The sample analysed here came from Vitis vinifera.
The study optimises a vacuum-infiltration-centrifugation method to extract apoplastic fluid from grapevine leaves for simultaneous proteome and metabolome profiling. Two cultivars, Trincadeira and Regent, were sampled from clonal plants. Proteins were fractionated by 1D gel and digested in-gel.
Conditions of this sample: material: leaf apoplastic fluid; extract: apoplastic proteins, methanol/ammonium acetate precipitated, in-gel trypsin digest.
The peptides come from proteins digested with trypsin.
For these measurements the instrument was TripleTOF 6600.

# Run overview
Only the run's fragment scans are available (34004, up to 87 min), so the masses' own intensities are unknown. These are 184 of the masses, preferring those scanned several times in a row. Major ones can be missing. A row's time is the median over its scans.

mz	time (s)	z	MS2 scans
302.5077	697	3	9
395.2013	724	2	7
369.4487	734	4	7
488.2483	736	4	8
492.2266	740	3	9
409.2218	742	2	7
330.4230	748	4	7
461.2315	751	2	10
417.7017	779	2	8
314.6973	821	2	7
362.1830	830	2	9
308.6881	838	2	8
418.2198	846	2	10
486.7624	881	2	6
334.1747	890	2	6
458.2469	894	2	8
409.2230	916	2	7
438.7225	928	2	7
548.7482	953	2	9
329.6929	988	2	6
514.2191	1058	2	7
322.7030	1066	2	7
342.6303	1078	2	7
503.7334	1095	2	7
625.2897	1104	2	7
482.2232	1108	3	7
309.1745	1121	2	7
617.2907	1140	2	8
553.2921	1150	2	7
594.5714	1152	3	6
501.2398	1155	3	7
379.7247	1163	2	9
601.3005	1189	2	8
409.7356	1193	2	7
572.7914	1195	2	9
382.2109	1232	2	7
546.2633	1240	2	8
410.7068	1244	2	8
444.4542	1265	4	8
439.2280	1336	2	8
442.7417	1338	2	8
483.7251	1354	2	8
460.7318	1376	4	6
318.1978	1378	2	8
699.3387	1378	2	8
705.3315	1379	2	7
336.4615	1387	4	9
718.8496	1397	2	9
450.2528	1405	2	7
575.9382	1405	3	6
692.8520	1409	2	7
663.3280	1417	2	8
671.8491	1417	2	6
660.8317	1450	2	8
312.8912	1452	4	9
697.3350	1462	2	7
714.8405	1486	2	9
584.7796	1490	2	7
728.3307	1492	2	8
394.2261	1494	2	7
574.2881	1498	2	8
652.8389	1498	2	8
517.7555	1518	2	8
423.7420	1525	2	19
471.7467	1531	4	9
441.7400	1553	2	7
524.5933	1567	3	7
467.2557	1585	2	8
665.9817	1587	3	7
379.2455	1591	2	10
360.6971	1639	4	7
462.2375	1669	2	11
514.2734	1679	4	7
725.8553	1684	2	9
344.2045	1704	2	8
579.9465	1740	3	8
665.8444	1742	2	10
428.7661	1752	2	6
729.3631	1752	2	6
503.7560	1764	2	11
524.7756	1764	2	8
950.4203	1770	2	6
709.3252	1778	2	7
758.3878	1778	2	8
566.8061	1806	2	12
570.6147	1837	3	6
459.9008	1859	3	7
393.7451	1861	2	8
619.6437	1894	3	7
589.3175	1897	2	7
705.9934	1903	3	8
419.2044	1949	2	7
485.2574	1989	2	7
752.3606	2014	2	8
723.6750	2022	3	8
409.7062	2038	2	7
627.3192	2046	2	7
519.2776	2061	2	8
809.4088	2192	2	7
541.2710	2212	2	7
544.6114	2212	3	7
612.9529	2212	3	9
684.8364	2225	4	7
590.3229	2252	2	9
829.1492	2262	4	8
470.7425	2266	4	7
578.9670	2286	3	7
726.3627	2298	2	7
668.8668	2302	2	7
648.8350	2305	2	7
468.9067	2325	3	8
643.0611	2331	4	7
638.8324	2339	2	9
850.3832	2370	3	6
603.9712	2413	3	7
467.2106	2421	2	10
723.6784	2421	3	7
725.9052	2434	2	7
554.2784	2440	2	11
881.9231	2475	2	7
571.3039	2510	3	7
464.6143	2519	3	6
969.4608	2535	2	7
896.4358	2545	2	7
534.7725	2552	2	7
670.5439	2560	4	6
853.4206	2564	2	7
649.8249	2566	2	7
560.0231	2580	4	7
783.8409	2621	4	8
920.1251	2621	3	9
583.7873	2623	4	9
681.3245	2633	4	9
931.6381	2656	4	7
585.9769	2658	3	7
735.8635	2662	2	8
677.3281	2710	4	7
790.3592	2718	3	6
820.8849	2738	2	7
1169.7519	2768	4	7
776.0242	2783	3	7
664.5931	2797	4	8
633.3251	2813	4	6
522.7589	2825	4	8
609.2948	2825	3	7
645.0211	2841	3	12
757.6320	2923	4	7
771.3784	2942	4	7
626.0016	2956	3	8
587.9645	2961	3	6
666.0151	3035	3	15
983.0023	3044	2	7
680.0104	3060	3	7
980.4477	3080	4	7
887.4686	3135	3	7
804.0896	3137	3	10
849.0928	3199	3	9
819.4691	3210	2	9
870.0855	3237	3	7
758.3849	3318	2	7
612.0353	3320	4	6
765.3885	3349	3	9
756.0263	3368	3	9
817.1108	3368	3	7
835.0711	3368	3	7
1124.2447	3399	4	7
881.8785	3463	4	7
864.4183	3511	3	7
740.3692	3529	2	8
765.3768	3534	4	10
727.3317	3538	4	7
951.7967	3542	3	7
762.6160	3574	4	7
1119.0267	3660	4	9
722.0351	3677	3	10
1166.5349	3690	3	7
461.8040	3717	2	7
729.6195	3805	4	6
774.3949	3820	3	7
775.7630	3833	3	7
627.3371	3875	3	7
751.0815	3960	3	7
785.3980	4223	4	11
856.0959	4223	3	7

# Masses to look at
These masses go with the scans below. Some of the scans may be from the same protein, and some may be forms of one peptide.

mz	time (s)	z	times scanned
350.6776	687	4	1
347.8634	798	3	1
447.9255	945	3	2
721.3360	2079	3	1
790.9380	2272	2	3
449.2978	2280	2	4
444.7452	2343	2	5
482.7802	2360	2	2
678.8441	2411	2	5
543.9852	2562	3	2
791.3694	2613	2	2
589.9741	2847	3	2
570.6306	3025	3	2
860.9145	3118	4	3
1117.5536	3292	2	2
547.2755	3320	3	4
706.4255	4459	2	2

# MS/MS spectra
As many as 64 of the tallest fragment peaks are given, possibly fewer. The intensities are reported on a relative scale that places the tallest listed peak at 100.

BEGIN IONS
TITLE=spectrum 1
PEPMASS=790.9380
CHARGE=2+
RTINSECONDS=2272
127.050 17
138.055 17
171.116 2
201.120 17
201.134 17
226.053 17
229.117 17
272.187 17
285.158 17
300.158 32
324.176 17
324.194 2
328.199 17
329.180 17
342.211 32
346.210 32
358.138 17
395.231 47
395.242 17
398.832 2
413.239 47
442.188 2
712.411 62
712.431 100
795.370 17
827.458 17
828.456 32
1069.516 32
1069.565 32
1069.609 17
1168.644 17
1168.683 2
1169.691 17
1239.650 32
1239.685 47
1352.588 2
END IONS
Assignments:
346.210 → y3
712.431 → y7
827.458 → y8
1069.565 → y10
1168.644 → y11
1239.685 → y12
229.117 → b2
342.211 → b3
413.239 → b4
328.199 → y3-H2O
329.180 → y3-NH3
324.194 → b3-H2O
395.231 → b4-H2O
201.120 → a2
171.116 → int AV
285.158 → int AVN
358.138 → int NQD
Best candidate: EVIAVNQDPLGVQAK - 99%
From: Alpha-galactosidase (VitviT2T_016179, A0ABY9CPX6)

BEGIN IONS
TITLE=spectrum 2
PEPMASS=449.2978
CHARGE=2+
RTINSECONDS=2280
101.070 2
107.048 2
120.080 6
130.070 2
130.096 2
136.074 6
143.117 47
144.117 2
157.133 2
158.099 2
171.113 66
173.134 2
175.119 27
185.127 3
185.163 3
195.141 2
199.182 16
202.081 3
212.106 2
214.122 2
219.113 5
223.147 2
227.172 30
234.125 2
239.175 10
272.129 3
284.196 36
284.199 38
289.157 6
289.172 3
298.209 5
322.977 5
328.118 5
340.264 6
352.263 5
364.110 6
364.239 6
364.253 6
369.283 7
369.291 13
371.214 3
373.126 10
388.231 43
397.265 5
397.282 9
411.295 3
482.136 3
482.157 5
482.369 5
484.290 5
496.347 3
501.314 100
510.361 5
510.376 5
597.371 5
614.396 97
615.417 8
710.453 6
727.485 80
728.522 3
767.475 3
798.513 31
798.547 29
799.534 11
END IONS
Assignments:
175.119 → y1
289.157 → y2
388.231 → y3
501.314 → y4
614.396 → y5
727.485 → y6
364.239 → y6++
798.513 → y7
171.113 → b2
284.196 → b3
397.282 → b4
510.361 → b5
272.129 → y2-NH3
371.214 → y3-NH3
484.290 → y4-NH3
597.371 → y5-NH3
710.453 → y6-NH3
143.117 → a2
369.283 → a4
482.369 → a5
157.133 → int AL-CO
185.127 → int AL
199.182 → int LL-CO
214.122 → int VN
227.172 → int LL
298.209 → int ALL
340.264 → int LLL
411.295 → int ALLL
Best candidate: VALLLVNR - 99%
From: Alpha-galactosidase (VitviT2T_016179, A0ABY9CPX6)

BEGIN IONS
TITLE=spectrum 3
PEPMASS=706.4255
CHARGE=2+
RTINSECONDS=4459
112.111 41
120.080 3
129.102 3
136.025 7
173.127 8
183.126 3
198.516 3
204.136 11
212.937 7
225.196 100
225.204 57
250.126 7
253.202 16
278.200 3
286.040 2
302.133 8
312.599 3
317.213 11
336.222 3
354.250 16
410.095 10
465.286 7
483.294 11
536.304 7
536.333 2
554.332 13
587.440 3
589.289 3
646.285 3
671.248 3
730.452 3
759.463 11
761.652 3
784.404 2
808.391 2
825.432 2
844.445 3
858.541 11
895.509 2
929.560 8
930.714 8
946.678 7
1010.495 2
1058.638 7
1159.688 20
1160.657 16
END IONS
Assignments: -
Best candidate: no reliable match

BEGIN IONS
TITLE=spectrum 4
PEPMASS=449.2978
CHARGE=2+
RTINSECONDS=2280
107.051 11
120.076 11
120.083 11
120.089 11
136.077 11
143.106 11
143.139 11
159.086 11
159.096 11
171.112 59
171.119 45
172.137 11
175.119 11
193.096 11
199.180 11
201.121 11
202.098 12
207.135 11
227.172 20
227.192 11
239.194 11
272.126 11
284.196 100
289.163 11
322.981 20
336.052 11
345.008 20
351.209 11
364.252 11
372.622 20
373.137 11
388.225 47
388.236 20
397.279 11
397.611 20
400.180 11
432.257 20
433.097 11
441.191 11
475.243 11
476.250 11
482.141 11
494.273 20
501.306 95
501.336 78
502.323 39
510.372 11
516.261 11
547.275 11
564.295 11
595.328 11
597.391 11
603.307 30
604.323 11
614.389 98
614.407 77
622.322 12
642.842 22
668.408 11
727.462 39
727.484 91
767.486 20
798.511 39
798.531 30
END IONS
The same precursor as scan 2 and at about the same time. Recurring here: scan 2's b5, y1, y2, y3, y4, y5, y6 and y7.
Assignments:
175.119 → y1
289.163 → y2
388.225 → y3
501.306 → y4
614.407 → y5
727.484 → y6
364.252 → y6++
798.511 → y7
171.112 → b2
284.196 → b3
397.279 → b4
510.372 → b5
272.126 → y2-NH3
597.391 → y5-NH3
Best candidate: VALLLVNR - 99%
From: Alpha-galactosidase (VitviT2T_016179, A0ABY9CPX6)

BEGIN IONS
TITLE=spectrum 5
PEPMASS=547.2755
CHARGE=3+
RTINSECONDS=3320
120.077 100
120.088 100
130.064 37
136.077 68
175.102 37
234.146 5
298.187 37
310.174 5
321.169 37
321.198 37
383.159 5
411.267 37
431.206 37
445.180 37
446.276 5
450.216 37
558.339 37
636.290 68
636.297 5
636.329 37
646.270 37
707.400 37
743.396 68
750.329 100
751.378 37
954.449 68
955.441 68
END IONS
Assignments:
234.146 → y2
321.169 → y3
450.216 → y4
636.297 → y5
750.329 → y6
954.449 → y8
298.187 → b3
411.267 → b4
558.339 → b5
743.396 → b7
955.441 → y8 M+1
Best candidate: SPILFQGFNWESSK - 99%
From: Alpha-amylase (VitviT2T_003515, A0ABY9BNL8)

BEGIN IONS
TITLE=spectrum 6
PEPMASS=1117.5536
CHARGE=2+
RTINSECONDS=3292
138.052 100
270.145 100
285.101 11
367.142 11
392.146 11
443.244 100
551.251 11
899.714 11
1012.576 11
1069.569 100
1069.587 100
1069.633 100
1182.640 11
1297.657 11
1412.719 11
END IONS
Assignments:
1012.576 → y10
1069.587 → y11
1182.640 → y12
1412.719 → y14
Best candidate: YSVTANWDDIGLPAGTVVEAR - 60%
From: a variant or close relative of Alpha-galactosidase (VitviT2T_016179, A0ABY9CPX6), if the peptide is right

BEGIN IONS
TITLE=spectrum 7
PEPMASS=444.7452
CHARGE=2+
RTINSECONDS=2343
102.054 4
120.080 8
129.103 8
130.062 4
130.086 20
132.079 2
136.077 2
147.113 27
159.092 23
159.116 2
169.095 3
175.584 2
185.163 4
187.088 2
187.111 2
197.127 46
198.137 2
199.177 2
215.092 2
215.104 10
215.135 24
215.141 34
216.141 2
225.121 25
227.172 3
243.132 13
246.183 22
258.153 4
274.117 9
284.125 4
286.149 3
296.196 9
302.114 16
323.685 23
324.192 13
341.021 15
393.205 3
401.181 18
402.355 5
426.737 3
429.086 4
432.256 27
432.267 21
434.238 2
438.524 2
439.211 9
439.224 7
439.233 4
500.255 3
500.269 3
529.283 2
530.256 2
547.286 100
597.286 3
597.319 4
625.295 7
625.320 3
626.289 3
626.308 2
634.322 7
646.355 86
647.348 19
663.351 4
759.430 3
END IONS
Assignments:
147.113 → y1
246.183 → y2
432.256 → y3
547.286 → y4
646.355 → y5
323.685 → y5++
759.430 → y6
243.132 → b2
129.103 → y1-H2O
130.086 → y1-NH3
529.283 → y4-H2O
530.256 → y4-NH3
225.121 → b2-H2O
324.192 → b3-H2O
439.224 → b4-H2O
625.295 → b5-H2O
102.054 → a1
215.141 → a2
187.111 → int VD-CO
215.104 → int VD
274.117 → int DW-CO
286.149 → int WV
302.114 → int DW
401.181 → int VDW
500.255 → int VDWV
159.092 → immonium W
216.141 → a2 M+1
626.289 → b5-H2O M+1
626.308 → b5-H2O M+1
647.348 → y5 M+1
Best candidate: ELVDWVK - 95%
From: Alpha-amylase (VitviT2T_003515, A0ABY9BNL8)

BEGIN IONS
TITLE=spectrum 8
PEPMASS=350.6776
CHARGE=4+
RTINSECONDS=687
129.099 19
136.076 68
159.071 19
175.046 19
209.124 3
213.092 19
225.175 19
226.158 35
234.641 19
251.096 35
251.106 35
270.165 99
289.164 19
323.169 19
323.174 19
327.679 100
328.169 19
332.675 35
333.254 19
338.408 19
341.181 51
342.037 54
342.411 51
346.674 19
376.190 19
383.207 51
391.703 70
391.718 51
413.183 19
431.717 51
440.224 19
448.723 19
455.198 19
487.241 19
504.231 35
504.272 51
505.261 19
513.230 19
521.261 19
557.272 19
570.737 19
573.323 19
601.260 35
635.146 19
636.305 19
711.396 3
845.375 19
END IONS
Assignments:
234.641 → y3++
270.165 → y4++
327.679 → y5++
391.703 → y6++
448.723 → y7++
636.305 → y10++
226.158 → b2
341.181 → b3
504.231 → b4
440.224 → y7-NH3++
521.261 → y8-H2O++
209.124 → b2-NH3
323.169 → b3-H2O
601.260 → b5-NH3
136.076 → immonium Y
Best candidate: KPDYNQDAHRR - 99%
From: Alpha-amylase (VitviT2T_003515, A0ABY9BNL8) (or a close relative)

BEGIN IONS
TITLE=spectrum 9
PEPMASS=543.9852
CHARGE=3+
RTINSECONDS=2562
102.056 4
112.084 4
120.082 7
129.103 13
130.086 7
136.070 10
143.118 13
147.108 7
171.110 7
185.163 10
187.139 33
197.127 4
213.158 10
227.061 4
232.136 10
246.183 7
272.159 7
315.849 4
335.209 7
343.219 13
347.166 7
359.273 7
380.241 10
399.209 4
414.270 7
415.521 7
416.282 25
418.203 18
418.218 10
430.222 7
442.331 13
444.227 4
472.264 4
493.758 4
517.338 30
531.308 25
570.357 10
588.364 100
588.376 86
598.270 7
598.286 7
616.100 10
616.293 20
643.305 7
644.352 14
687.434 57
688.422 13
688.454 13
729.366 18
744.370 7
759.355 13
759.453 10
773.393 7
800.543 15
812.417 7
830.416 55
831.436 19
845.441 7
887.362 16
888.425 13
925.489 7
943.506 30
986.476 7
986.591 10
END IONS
Assignments:
147.108 → y1
246.183 → y2
359.273 → y3
416.282 → y4
517.338 → y5
588.376 → y6
687.434 → y7
800.543 → y8
986.591 → y10
472.264 → b4
644.352 → b6
830.416 → b8
943.506 → b9
129.103 → y1-H2O
130.086 → y1-NH3
570.357 → y6-H2O
335.209 → y7-H2O++
197.127 → b2-H2O
812.417 → b8-H2O
925.489 → b9-H2O
187.139 → a2
143.118 → int VA-CO
171.110 → int VA
185.163 → int LV-CO
213.158 → int LV
272.159 → int VAT
430.222 → int KETA
102.056 → immonium E
Best candidate: TIKETADALVATGLVK - 99%
From: Alpha-galactosidase (VitviT2T_016179, A0ABY9CPX6)

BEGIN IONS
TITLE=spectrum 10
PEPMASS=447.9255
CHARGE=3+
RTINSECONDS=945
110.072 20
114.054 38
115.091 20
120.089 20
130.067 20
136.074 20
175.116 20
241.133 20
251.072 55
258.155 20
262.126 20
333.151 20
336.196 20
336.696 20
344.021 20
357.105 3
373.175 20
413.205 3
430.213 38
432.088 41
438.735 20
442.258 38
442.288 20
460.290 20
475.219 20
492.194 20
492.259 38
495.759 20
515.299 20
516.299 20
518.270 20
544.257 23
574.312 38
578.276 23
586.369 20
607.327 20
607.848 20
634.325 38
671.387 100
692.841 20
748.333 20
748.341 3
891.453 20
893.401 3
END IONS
Assignments:
175.116 → y1
460.290 → y4
574.312 → y5
258.155 → b2
373.175 → b3
430.213 → b4
671.387 → b6
336.196 → b6++
442.288 → y4-H2O
241.133 → b2-NH3
442.258 → prec-NH3+++
Best candidate: TRN(+0.98)GIKPNSVVR - 95%
From: Alpha-amylase (VitviT2T_003515, A0ABY9BNL8)

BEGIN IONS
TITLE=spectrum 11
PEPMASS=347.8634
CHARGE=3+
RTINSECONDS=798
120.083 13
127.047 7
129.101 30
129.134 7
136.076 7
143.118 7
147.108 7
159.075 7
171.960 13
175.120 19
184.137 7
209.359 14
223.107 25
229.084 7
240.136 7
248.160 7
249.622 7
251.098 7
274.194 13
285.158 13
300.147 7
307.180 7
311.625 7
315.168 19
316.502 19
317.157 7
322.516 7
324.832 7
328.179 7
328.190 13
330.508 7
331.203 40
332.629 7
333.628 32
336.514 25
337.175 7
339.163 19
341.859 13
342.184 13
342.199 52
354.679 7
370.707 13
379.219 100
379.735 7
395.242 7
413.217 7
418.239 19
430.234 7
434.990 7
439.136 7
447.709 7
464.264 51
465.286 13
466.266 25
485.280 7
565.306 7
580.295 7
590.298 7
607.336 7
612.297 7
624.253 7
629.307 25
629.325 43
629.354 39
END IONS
Assignments:
175.120 → y1
274.194 → y2
331.203 → y3
418.239 → y4
629.325 → y6
315.168 → y6++
379.219 → y7++
464.264 → y9++
285.158 → b3
612.297 → y6-NH3
370.707 → y7-NH3++
395.242 → b4-H2O
607.336 → b6-NH3
341.859 → prec-H2O+++
342.184 → prec-NH3+++
Best candidate: NGIKPNSGVR - 80%
From: a variant or close relative of Alpha-amylase (VitviT2T_003515, A0ABY9BNL8), if the peptide is right

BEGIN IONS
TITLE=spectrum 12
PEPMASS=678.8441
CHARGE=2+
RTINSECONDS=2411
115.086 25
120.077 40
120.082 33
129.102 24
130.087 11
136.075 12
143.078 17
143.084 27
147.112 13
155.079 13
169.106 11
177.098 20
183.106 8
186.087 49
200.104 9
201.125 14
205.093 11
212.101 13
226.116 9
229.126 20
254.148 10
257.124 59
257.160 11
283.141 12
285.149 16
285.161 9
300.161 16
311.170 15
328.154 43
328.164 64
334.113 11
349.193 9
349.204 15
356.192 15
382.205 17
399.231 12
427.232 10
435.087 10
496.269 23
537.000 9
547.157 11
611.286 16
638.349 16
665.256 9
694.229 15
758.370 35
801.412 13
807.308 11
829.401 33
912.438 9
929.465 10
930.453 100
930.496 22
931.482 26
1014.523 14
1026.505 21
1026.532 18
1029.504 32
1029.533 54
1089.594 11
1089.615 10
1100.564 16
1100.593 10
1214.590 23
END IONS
Assignments:
147.112 → y1
349.204 → y3
496.269 → y4
611.286 → y5
758.370 → y6
829.401 → y7
930.453 → y8
1029.533 → y9
1100.564 → y10
1214.590 → y12
143.084 → b2
200.104 → b3
257.124 → b4
328.164 → b5
427.232 → b6
129.102 → y1-H2O
130.087 → y1-NH3
912.438 → y8-H2O
115.086 → a2
229.126 → a4
300.161 → a5
399.231 → a6
186.087 → int AGG
201.125 → int VT
285.149 → int GGAV
120.082 → immonium F
Best candidate: AAGGAVTAFDFTTK - 99%
From: Alpha-amylase (VitviT2T_003515, A0ABY9BNL8)

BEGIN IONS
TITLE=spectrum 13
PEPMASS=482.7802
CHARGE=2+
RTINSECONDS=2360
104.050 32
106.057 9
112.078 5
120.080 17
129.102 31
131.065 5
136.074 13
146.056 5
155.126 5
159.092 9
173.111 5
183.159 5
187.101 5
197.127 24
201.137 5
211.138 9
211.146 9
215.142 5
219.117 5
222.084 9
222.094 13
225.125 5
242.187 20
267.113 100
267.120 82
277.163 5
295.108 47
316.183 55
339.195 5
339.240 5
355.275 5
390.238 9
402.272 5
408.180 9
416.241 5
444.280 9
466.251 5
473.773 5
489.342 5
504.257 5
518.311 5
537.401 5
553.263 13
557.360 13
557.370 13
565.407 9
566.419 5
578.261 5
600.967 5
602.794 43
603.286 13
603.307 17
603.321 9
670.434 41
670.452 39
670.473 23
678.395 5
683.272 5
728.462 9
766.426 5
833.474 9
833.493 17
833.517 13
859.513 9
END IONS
Assignments:
316.183 → y3
444.280 → y4
557.370 → y5
670.452 → y6
833.517 → y7
295.108 → b2
408.180 → b3
859.513 → b7
267.113 → a2
473.773 → prec-H2O++
339.240 → int LKP
355.275 → int ILK
390.238 → int YIL
104.050 → immonium M
136.074 → immonium Y
Best candidate: MYILKPIS - 95%
From: Alpha-galactosidase (VitviT2T_016179, A0ABY9CPX6)

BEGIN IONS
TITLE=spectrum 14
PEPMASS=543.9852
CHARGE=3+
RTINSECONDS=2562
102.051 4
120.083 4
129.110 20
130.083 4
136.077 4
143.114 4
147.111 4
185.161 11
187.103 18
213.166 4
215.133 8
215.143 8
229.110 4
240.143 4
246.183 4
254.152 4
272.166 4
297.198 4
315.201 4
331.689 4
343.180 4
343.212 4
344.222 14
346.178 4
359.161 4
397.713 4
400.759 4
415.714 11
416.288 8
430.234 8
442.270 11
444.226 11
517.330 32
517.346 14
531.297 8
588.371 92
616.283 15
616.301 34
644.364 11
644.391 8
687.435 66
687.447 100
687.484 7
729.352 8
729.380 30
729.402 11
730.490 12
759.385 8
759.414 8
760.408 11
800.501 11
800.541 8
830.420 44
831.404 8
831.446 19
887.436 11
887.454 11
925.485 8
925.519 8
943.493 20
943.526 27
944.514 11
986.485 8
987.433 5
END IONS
The same precursor as scan 9 and at about the same time. Recurring here: that scan's b9, y1, y2, y4, y5, y6, y7 and y8.
Assignments:
147.111 → y1
246.183 → y2
416.288 → y4
517.330 → y5
588.371 → y6
687.435 → y7
344.222 → y7++
800.541 → y8
400.759 → y8++
215.143 → b2
644.364 → b6
759.385 → b7
830.420 → b8
415.714 → b8++
943.526 → b9
130.083 → y1-NH3
925.485 → b9-H2O
430.234 → int KETA
102.051 → immonium E
944.514 → b9 M+1
Best candidate: TIKETADALVATGLVK - 99%
From: Alpha-galactosidase (VitviT2T_016179, A0ABY9CPX6)

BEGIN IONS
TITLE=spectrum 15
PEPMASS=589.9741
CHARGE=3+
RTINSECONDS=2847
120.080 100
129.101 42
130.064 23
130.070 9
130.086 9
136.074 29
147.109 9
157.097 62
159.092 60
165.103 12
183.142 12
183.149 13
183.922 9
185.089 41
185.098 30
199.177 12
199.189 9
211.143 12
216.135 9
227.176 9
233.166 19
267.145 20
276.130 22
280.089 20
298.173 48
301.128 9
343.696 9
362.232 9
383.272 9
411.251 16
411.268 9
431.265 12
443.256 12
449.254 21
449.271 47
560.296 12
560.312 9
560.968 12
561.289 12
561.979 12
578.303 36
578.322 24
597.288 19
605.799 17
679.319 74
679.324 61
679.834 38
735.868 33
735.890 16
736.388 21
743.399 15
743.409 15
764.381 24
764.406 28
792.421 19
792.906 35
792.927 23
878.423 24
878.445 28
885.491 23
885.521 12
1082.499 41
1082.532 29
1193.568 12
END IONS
Against scan 5, the neutral mass is about 128.10 Da heavier. Shared peaks include scan 5's b4 and b7. Moved by the same mass: that scan's y2 to 362.232 (y3 here), y3 to 449.271 (y4 here), y4 to 578.322 (y5 here), y5 to 764.406 (y6 here), y6 to 878.445 (y7 here).
Assignments:
147.109 → y1
362.232 → y3
449.271 → y4
578.322 → y5
764.406 → y6
878.445 → y7
1082.532 → y9
605.799 → y10++
679.324 → y11++
735.868 → y12++
792.421 → y13++
560.968 → y14+++
185.089 → b2
298.173 → b3
411.268 → b4
743.409 → b7
129.101 → y1-H2O
130.086 → y1-NH3
431.265 → y4-H2O
216.135 → y4-H2O++
560.296 → y5-H2O
561.289 → y5-NH3
1193.568 → y10-NH3
597.288 → y10-NH3++
157.097 → a2
383.272 → a4
183.149 → int PI-CO
199.177 → int IL-CO
211.143 → int PI
227.176 → int IL
276.130 → int FQ
301.128 → int NW
120.080 → immonium F
159.092 → immonium W
679.834 → y11++ M+1
792.927 → y13++ M+1
Best candidate: SPILFQGFNWESSKK - 99%
From: Alpha-amylase (VitviT2T_003515, A0ABY9BNL8)

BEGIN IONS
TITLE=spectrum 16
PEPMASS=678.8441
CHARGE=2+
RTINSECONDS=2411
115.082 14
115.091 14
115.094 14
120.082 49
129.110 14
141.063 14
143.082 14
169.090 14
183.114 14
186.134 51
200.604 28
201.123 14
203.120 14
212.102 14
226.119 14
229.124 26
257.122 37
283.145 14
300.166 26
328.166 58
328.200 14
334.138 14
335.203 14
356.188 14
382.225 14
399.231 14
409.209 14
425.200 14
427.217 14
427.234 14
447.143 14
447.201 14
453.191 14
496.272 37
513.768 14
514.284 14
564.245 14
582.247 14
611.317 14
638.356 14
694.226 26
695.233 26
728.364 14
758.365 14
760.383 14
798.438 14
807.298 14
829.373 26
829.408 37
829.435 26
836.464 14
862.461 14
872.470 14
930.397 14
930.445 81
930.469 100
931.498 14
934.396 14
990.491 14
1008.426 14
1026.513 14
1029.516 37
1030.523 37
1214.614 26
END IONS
The same precursor as scan 12 and at about the same time. Shared peaks include that scan's b5, b6, y4, y6, y7, y8, y9 and y12.
Assignments:
496.272 → y4
611.317 → y5
758.365 → y6
829.408 → y7
930.445 → y8
1029.516 → y9
1214.614 → y12
143.082 → b2
257.122 → b4
328.166 → b5
427.234 → b6
409.209 → b6-H2O
728.364 → b9-H2O
990.491 → b11-H2O
115.091 → a2
300.166 → a5
399.231 → a6
334.138 → int AFD
120.082 → immonium F
1030.523 → y9 M+1
Best candidate: AAGGAVTAFDFTTK - 99%
From: Alpha-amylase (VitviT2T_003515, A0ABY9BNL8)

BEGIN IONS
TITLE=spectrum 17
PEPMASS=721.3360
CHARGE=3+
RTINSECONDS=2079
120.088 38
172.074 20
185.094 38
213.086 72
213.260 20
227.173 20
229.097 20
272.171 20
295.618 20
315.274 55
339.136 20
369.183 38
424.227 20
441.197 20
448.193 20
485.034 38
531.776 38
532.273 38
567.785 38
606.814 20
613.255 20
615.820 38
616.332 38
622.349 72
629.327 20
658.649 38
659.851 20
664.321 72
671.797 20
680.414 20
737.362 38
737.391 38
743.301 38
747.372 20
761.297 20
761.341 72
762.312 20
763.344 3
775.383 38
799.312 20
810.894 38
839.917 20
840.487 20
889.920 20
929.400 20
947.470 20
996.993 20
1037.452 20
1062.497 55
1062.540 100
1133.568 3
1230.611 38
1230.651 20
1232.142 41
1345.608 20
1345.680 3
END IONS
Assignments:
272.171 → y2
622.349 → y5
737.362 → y6
369.183 → y6++
1062.540 → y9
531.776 → y9++
1133.568 → y10
1230.611 → y11
615.820 → y11++
1345.680 → y12
775.383 → y14++
810.894 → y15++
889.920 → y17++
947.470 → y18++
172.074 → b2
613.255 → b7
185.094 → y3-NH3++
606.814 → y11-H2O++
664.321 → y12-H2O++
799.312 → b9-H2O
441.197 → int PDID
532.273 → y9++ M+1
616.332 → y11++ M+1
Best candidate: GNPDTGAGFDPAPDIDHVNPR - 99%
From: Alpha-amylase (VitviT2T_003515, A0ABY9BNL8)

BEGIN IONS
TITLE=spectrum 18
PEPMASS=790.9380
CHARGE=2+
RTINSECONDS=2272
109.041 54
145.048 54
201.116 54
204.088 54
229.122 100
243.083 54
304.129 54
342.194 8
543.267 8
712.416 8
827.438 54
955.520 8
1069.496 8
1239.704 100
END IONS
The same precursor as scan 1 and at about the same time. Recurring here: that scan's b2, y7 and y12.
Assignments:
712.416 → y7
827.438 → y8
955.520 → y9
1239.704 → y12
229.122 → b2
342.194 → b3
201.116 → a2
Best candidate: EVIAVNQDPLGVQAK - 90%
From: Alpha-galactosidase (VitviT2T_016179, A0ABY9CPX6)

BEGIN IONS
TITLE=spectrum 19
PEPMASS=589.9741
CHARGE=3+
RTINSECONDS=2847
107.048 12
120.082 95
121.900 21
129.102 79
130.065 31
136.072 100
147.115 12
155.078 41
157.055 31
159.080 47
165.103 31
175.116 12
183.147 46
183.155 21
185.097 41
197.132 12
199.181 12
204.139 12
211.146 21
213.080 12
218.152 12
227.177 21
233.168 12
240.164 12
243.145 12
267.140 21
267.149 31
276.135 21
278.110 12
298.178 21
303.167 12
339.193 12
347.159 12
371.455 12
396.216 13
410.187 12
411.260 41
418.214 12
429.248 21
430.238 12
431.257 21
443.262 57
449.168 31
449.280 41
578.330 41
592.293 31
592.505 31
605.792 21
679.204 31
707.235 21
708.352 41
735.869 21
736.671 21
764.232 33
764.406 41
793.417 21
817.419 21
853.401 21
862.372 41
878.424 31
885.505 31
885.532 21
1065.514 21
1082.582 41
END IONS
Same precursor as scan 15 and at about the same time. Recurring here: that scan's b3, b4, y1, y4, y5, y6, y10++ and y12++.
Assignments:
147.115 → y1
449.280 → y4
578.330 → y5
764.406 → y6
878.424 → y7
605.792 → y10++
735.869 → y12++
185.097 → b2
298.178 → b3
411.260 → b4
129.102 → y1-H2O
431.257 → y4-H2O
1065.514 → y9-NH3
303.167 → int SSK
120.082 → immonium F
Best candidate: SPILFQGFNWESSKK - 99%
From: Alpha-amylase (VitviT2T_003515, A0ABY9BNL8)

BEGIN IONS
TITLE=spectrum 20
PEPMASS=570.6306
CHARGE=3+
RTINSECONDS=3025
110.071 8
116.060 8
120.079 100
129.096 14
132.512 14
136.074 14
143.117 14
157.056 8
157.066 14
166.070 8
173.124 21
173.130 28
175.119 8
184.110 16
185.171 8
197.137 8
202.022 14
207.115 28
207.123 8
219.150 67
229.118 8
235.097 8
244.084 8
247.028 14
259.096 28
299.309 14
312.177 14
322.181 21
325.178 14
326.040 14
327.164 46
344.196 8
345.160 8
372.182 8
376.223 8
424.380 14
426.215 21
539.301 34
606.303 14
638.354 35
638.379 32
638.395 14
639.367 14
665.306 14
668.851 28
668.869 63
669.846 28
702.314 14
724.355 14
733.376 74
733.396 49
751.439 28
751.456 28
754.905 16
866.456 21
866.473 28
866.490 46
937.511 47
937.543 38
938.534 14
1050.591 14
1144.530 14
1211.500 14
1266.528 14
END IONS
Assignments:
175.119 → y1
312.177 → y2
426.215 → y3
539.301 → y4
638.379 → y5
751.456 → y6
376.223 → y6++
866.490 → y7
937.511 → y8
1050.591 → y9
669.846 → y11++
754.905 → y13++
259.096 → b3
372.182 → b4
344.196 → a4
345.160 → int C(+57.02)IA
110.071 → immonium H
Best candidate: SNGIQC(+57.02)IADIVINHR - 99%
From: Alpha-amylase (VitviT2T_003515, A0ABY9BNL8)

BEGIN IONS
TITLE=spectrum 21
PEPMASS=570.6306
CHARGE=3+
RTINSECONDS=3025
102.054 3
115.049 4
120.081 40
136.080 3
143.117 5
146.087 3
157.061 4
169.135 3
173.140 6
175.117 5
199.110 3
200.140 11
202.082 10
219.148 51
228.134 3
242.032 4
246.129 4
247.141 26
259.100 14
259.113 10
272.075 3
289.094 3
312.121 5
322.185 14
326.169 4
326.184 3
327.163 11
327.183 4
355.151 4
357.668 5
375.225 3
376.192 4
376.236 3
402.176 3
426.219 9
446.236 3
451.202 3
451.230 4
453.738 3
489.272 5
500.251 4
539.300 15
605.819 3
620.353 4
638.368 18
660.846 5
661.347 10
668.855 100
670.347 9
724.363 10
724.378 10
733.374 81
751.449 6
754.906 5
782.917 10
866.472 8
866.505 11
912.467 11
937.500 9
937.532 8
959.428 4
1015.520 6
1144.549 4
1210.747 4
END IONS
The same precursor as scan 20 and at about the same time. Recurring here: scan 20's y1, y3, y4, y5, y6, y7, y8 and y13++.
Assignments:
175.117 → y1
426.219 → y3
539.300 → y4
638.368 → y5
751.449 → y6
376.236 → y6++
866.472 → y7
937.532 → y8
605.819 → y10++
754.906 → y13++
202.082 → b2
259.100 → b3
500.251 → b5
959.428 → b9
660.846 → y11-H2O++
661.347 → y11-NH3++
355.151 → b4-NH3
Best candidate: SNGIQC(+57.02)IADIVINHR - 99%
From: Alpha-amylase (VitviT2T_003515, A0ABY9BNL8)

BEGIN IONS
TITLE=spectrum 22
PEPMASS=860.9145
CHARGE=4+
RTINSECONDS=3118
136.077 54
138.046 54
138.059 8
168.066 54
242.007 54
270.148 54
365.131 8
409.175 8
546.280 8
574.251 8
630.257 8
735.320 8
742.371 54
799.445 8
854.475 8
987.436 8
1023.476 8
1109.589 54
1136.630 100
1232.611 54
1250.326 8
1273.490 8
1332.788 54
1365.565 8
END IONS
Assignments: -
Best candidate: unidentified

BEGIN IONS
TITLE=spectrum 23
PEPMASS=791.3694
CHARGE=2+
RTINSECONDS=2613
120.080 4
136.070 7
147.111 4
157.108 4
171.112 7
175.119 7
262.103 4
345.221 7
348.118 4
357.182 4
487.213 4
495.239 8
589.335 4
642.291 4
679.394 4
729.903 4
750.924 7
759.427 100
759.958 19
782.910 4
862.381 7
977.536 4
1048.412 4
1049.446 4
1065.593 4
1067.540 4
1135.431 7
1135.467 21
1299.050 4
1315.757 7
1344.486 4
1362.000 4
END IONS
Assignments:
147.111 → y1
495.239 → y4
642.291 → y5
862.381 → y7
1048.412 → y9
1135.467 → y10
171.112 → b2
120.080 → immonium F
Best candidate: LGIYSDAGYFTC(+57.02)SK - 95%
From: Alpha-galactosidase (VitviT2T_016179, A0ABY9CPX6)

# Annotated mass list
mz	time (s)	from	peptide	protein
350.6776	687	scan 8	KPDYNQDAHRR	Alpha-amylase (A0ABY9BNL8) (or a close relative)
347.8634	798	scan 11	NGIKPNSGVR (uncertain)	a variant or close relative of Alpha-amylase (A0ABY9BNL8), if the peptide is right
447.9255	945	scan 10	TRN(+0.98)GIKPNSVVR	Alpha-amylase (A0ABY9BNL8)
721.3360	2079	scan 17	GNPDTGAGFDPAPDIDHVNPR	Alpha-amylase (A0ABY9BNL8)
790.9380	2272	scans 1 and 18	EVIAVNQDPLGVQAK	Alpha-galactosidase (A0ABY9CPX6)
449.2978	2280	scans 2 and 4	VALLLVNR	Alpha-galactosidase (A0ABY9CPX6)
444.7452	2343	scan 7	ELVDWVK	Alpha-amylase (A0ABY9BNL8)
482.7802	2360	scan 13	MYILKPIS	Alpha-galactosidase (A0ABY9CPX6)
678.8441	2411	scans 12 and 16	AAGGAVTAFDFTTK	Alpha-amylase (A0ABY9BNL8)
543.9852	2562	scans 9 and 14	TIKETADALVATGLVK	Alpha-galactosidase (A0ABY9CPX6)
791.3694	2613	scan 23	LGIYSDAGYFTC(+57.02)SK	Alpha-galactosidase (A0ABY9CPX6)
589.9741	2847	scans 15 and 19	SPILFQGFNWESSKK	Alpha-amylase (A0ABY9BNL8)
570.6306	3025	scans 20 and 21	SNGIQC(+57.02)IADIVINHR	Alpha-amylase (A0ABY9BNL8)
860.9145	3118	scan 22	unknown	-
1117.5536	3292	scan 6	YSVTANWDDIGLPAGTVVEAR (uncertain)	a variant or close relative of Alpha-galactosidase (A0ABY9CPX6), if the peptide is right
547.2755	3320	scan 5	SPILFQGFNWESSK	Alpha-amylase (A0ABY9BNL8)
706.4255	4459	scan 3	unknown	-

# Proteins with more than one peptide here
- Scans 1, 2, 4, 9, 13, 14, 18 and 23: 5 peptides of Alpha-galactosidase (VitviT2T_016179, A0ABY9CPX6). These scans cover residues 70-85, 133-146, 308-322, 342-349 and 401-408 of its 408 residues. Scan 6 may belong here too.
- Scans 5, 7, 8, 10, 12, 15, 16, 17, 19, 20 and 21: 8 peptides of Alpha-amylase (VitviT2T_003515, A0ABY9BNL8). These scans cover residues 23-37, 102-116, 158-178, 239-270 and 363-374 of its 424 residues. 1 of the peptides could also come from a close relative. Scan 11 may belong here too.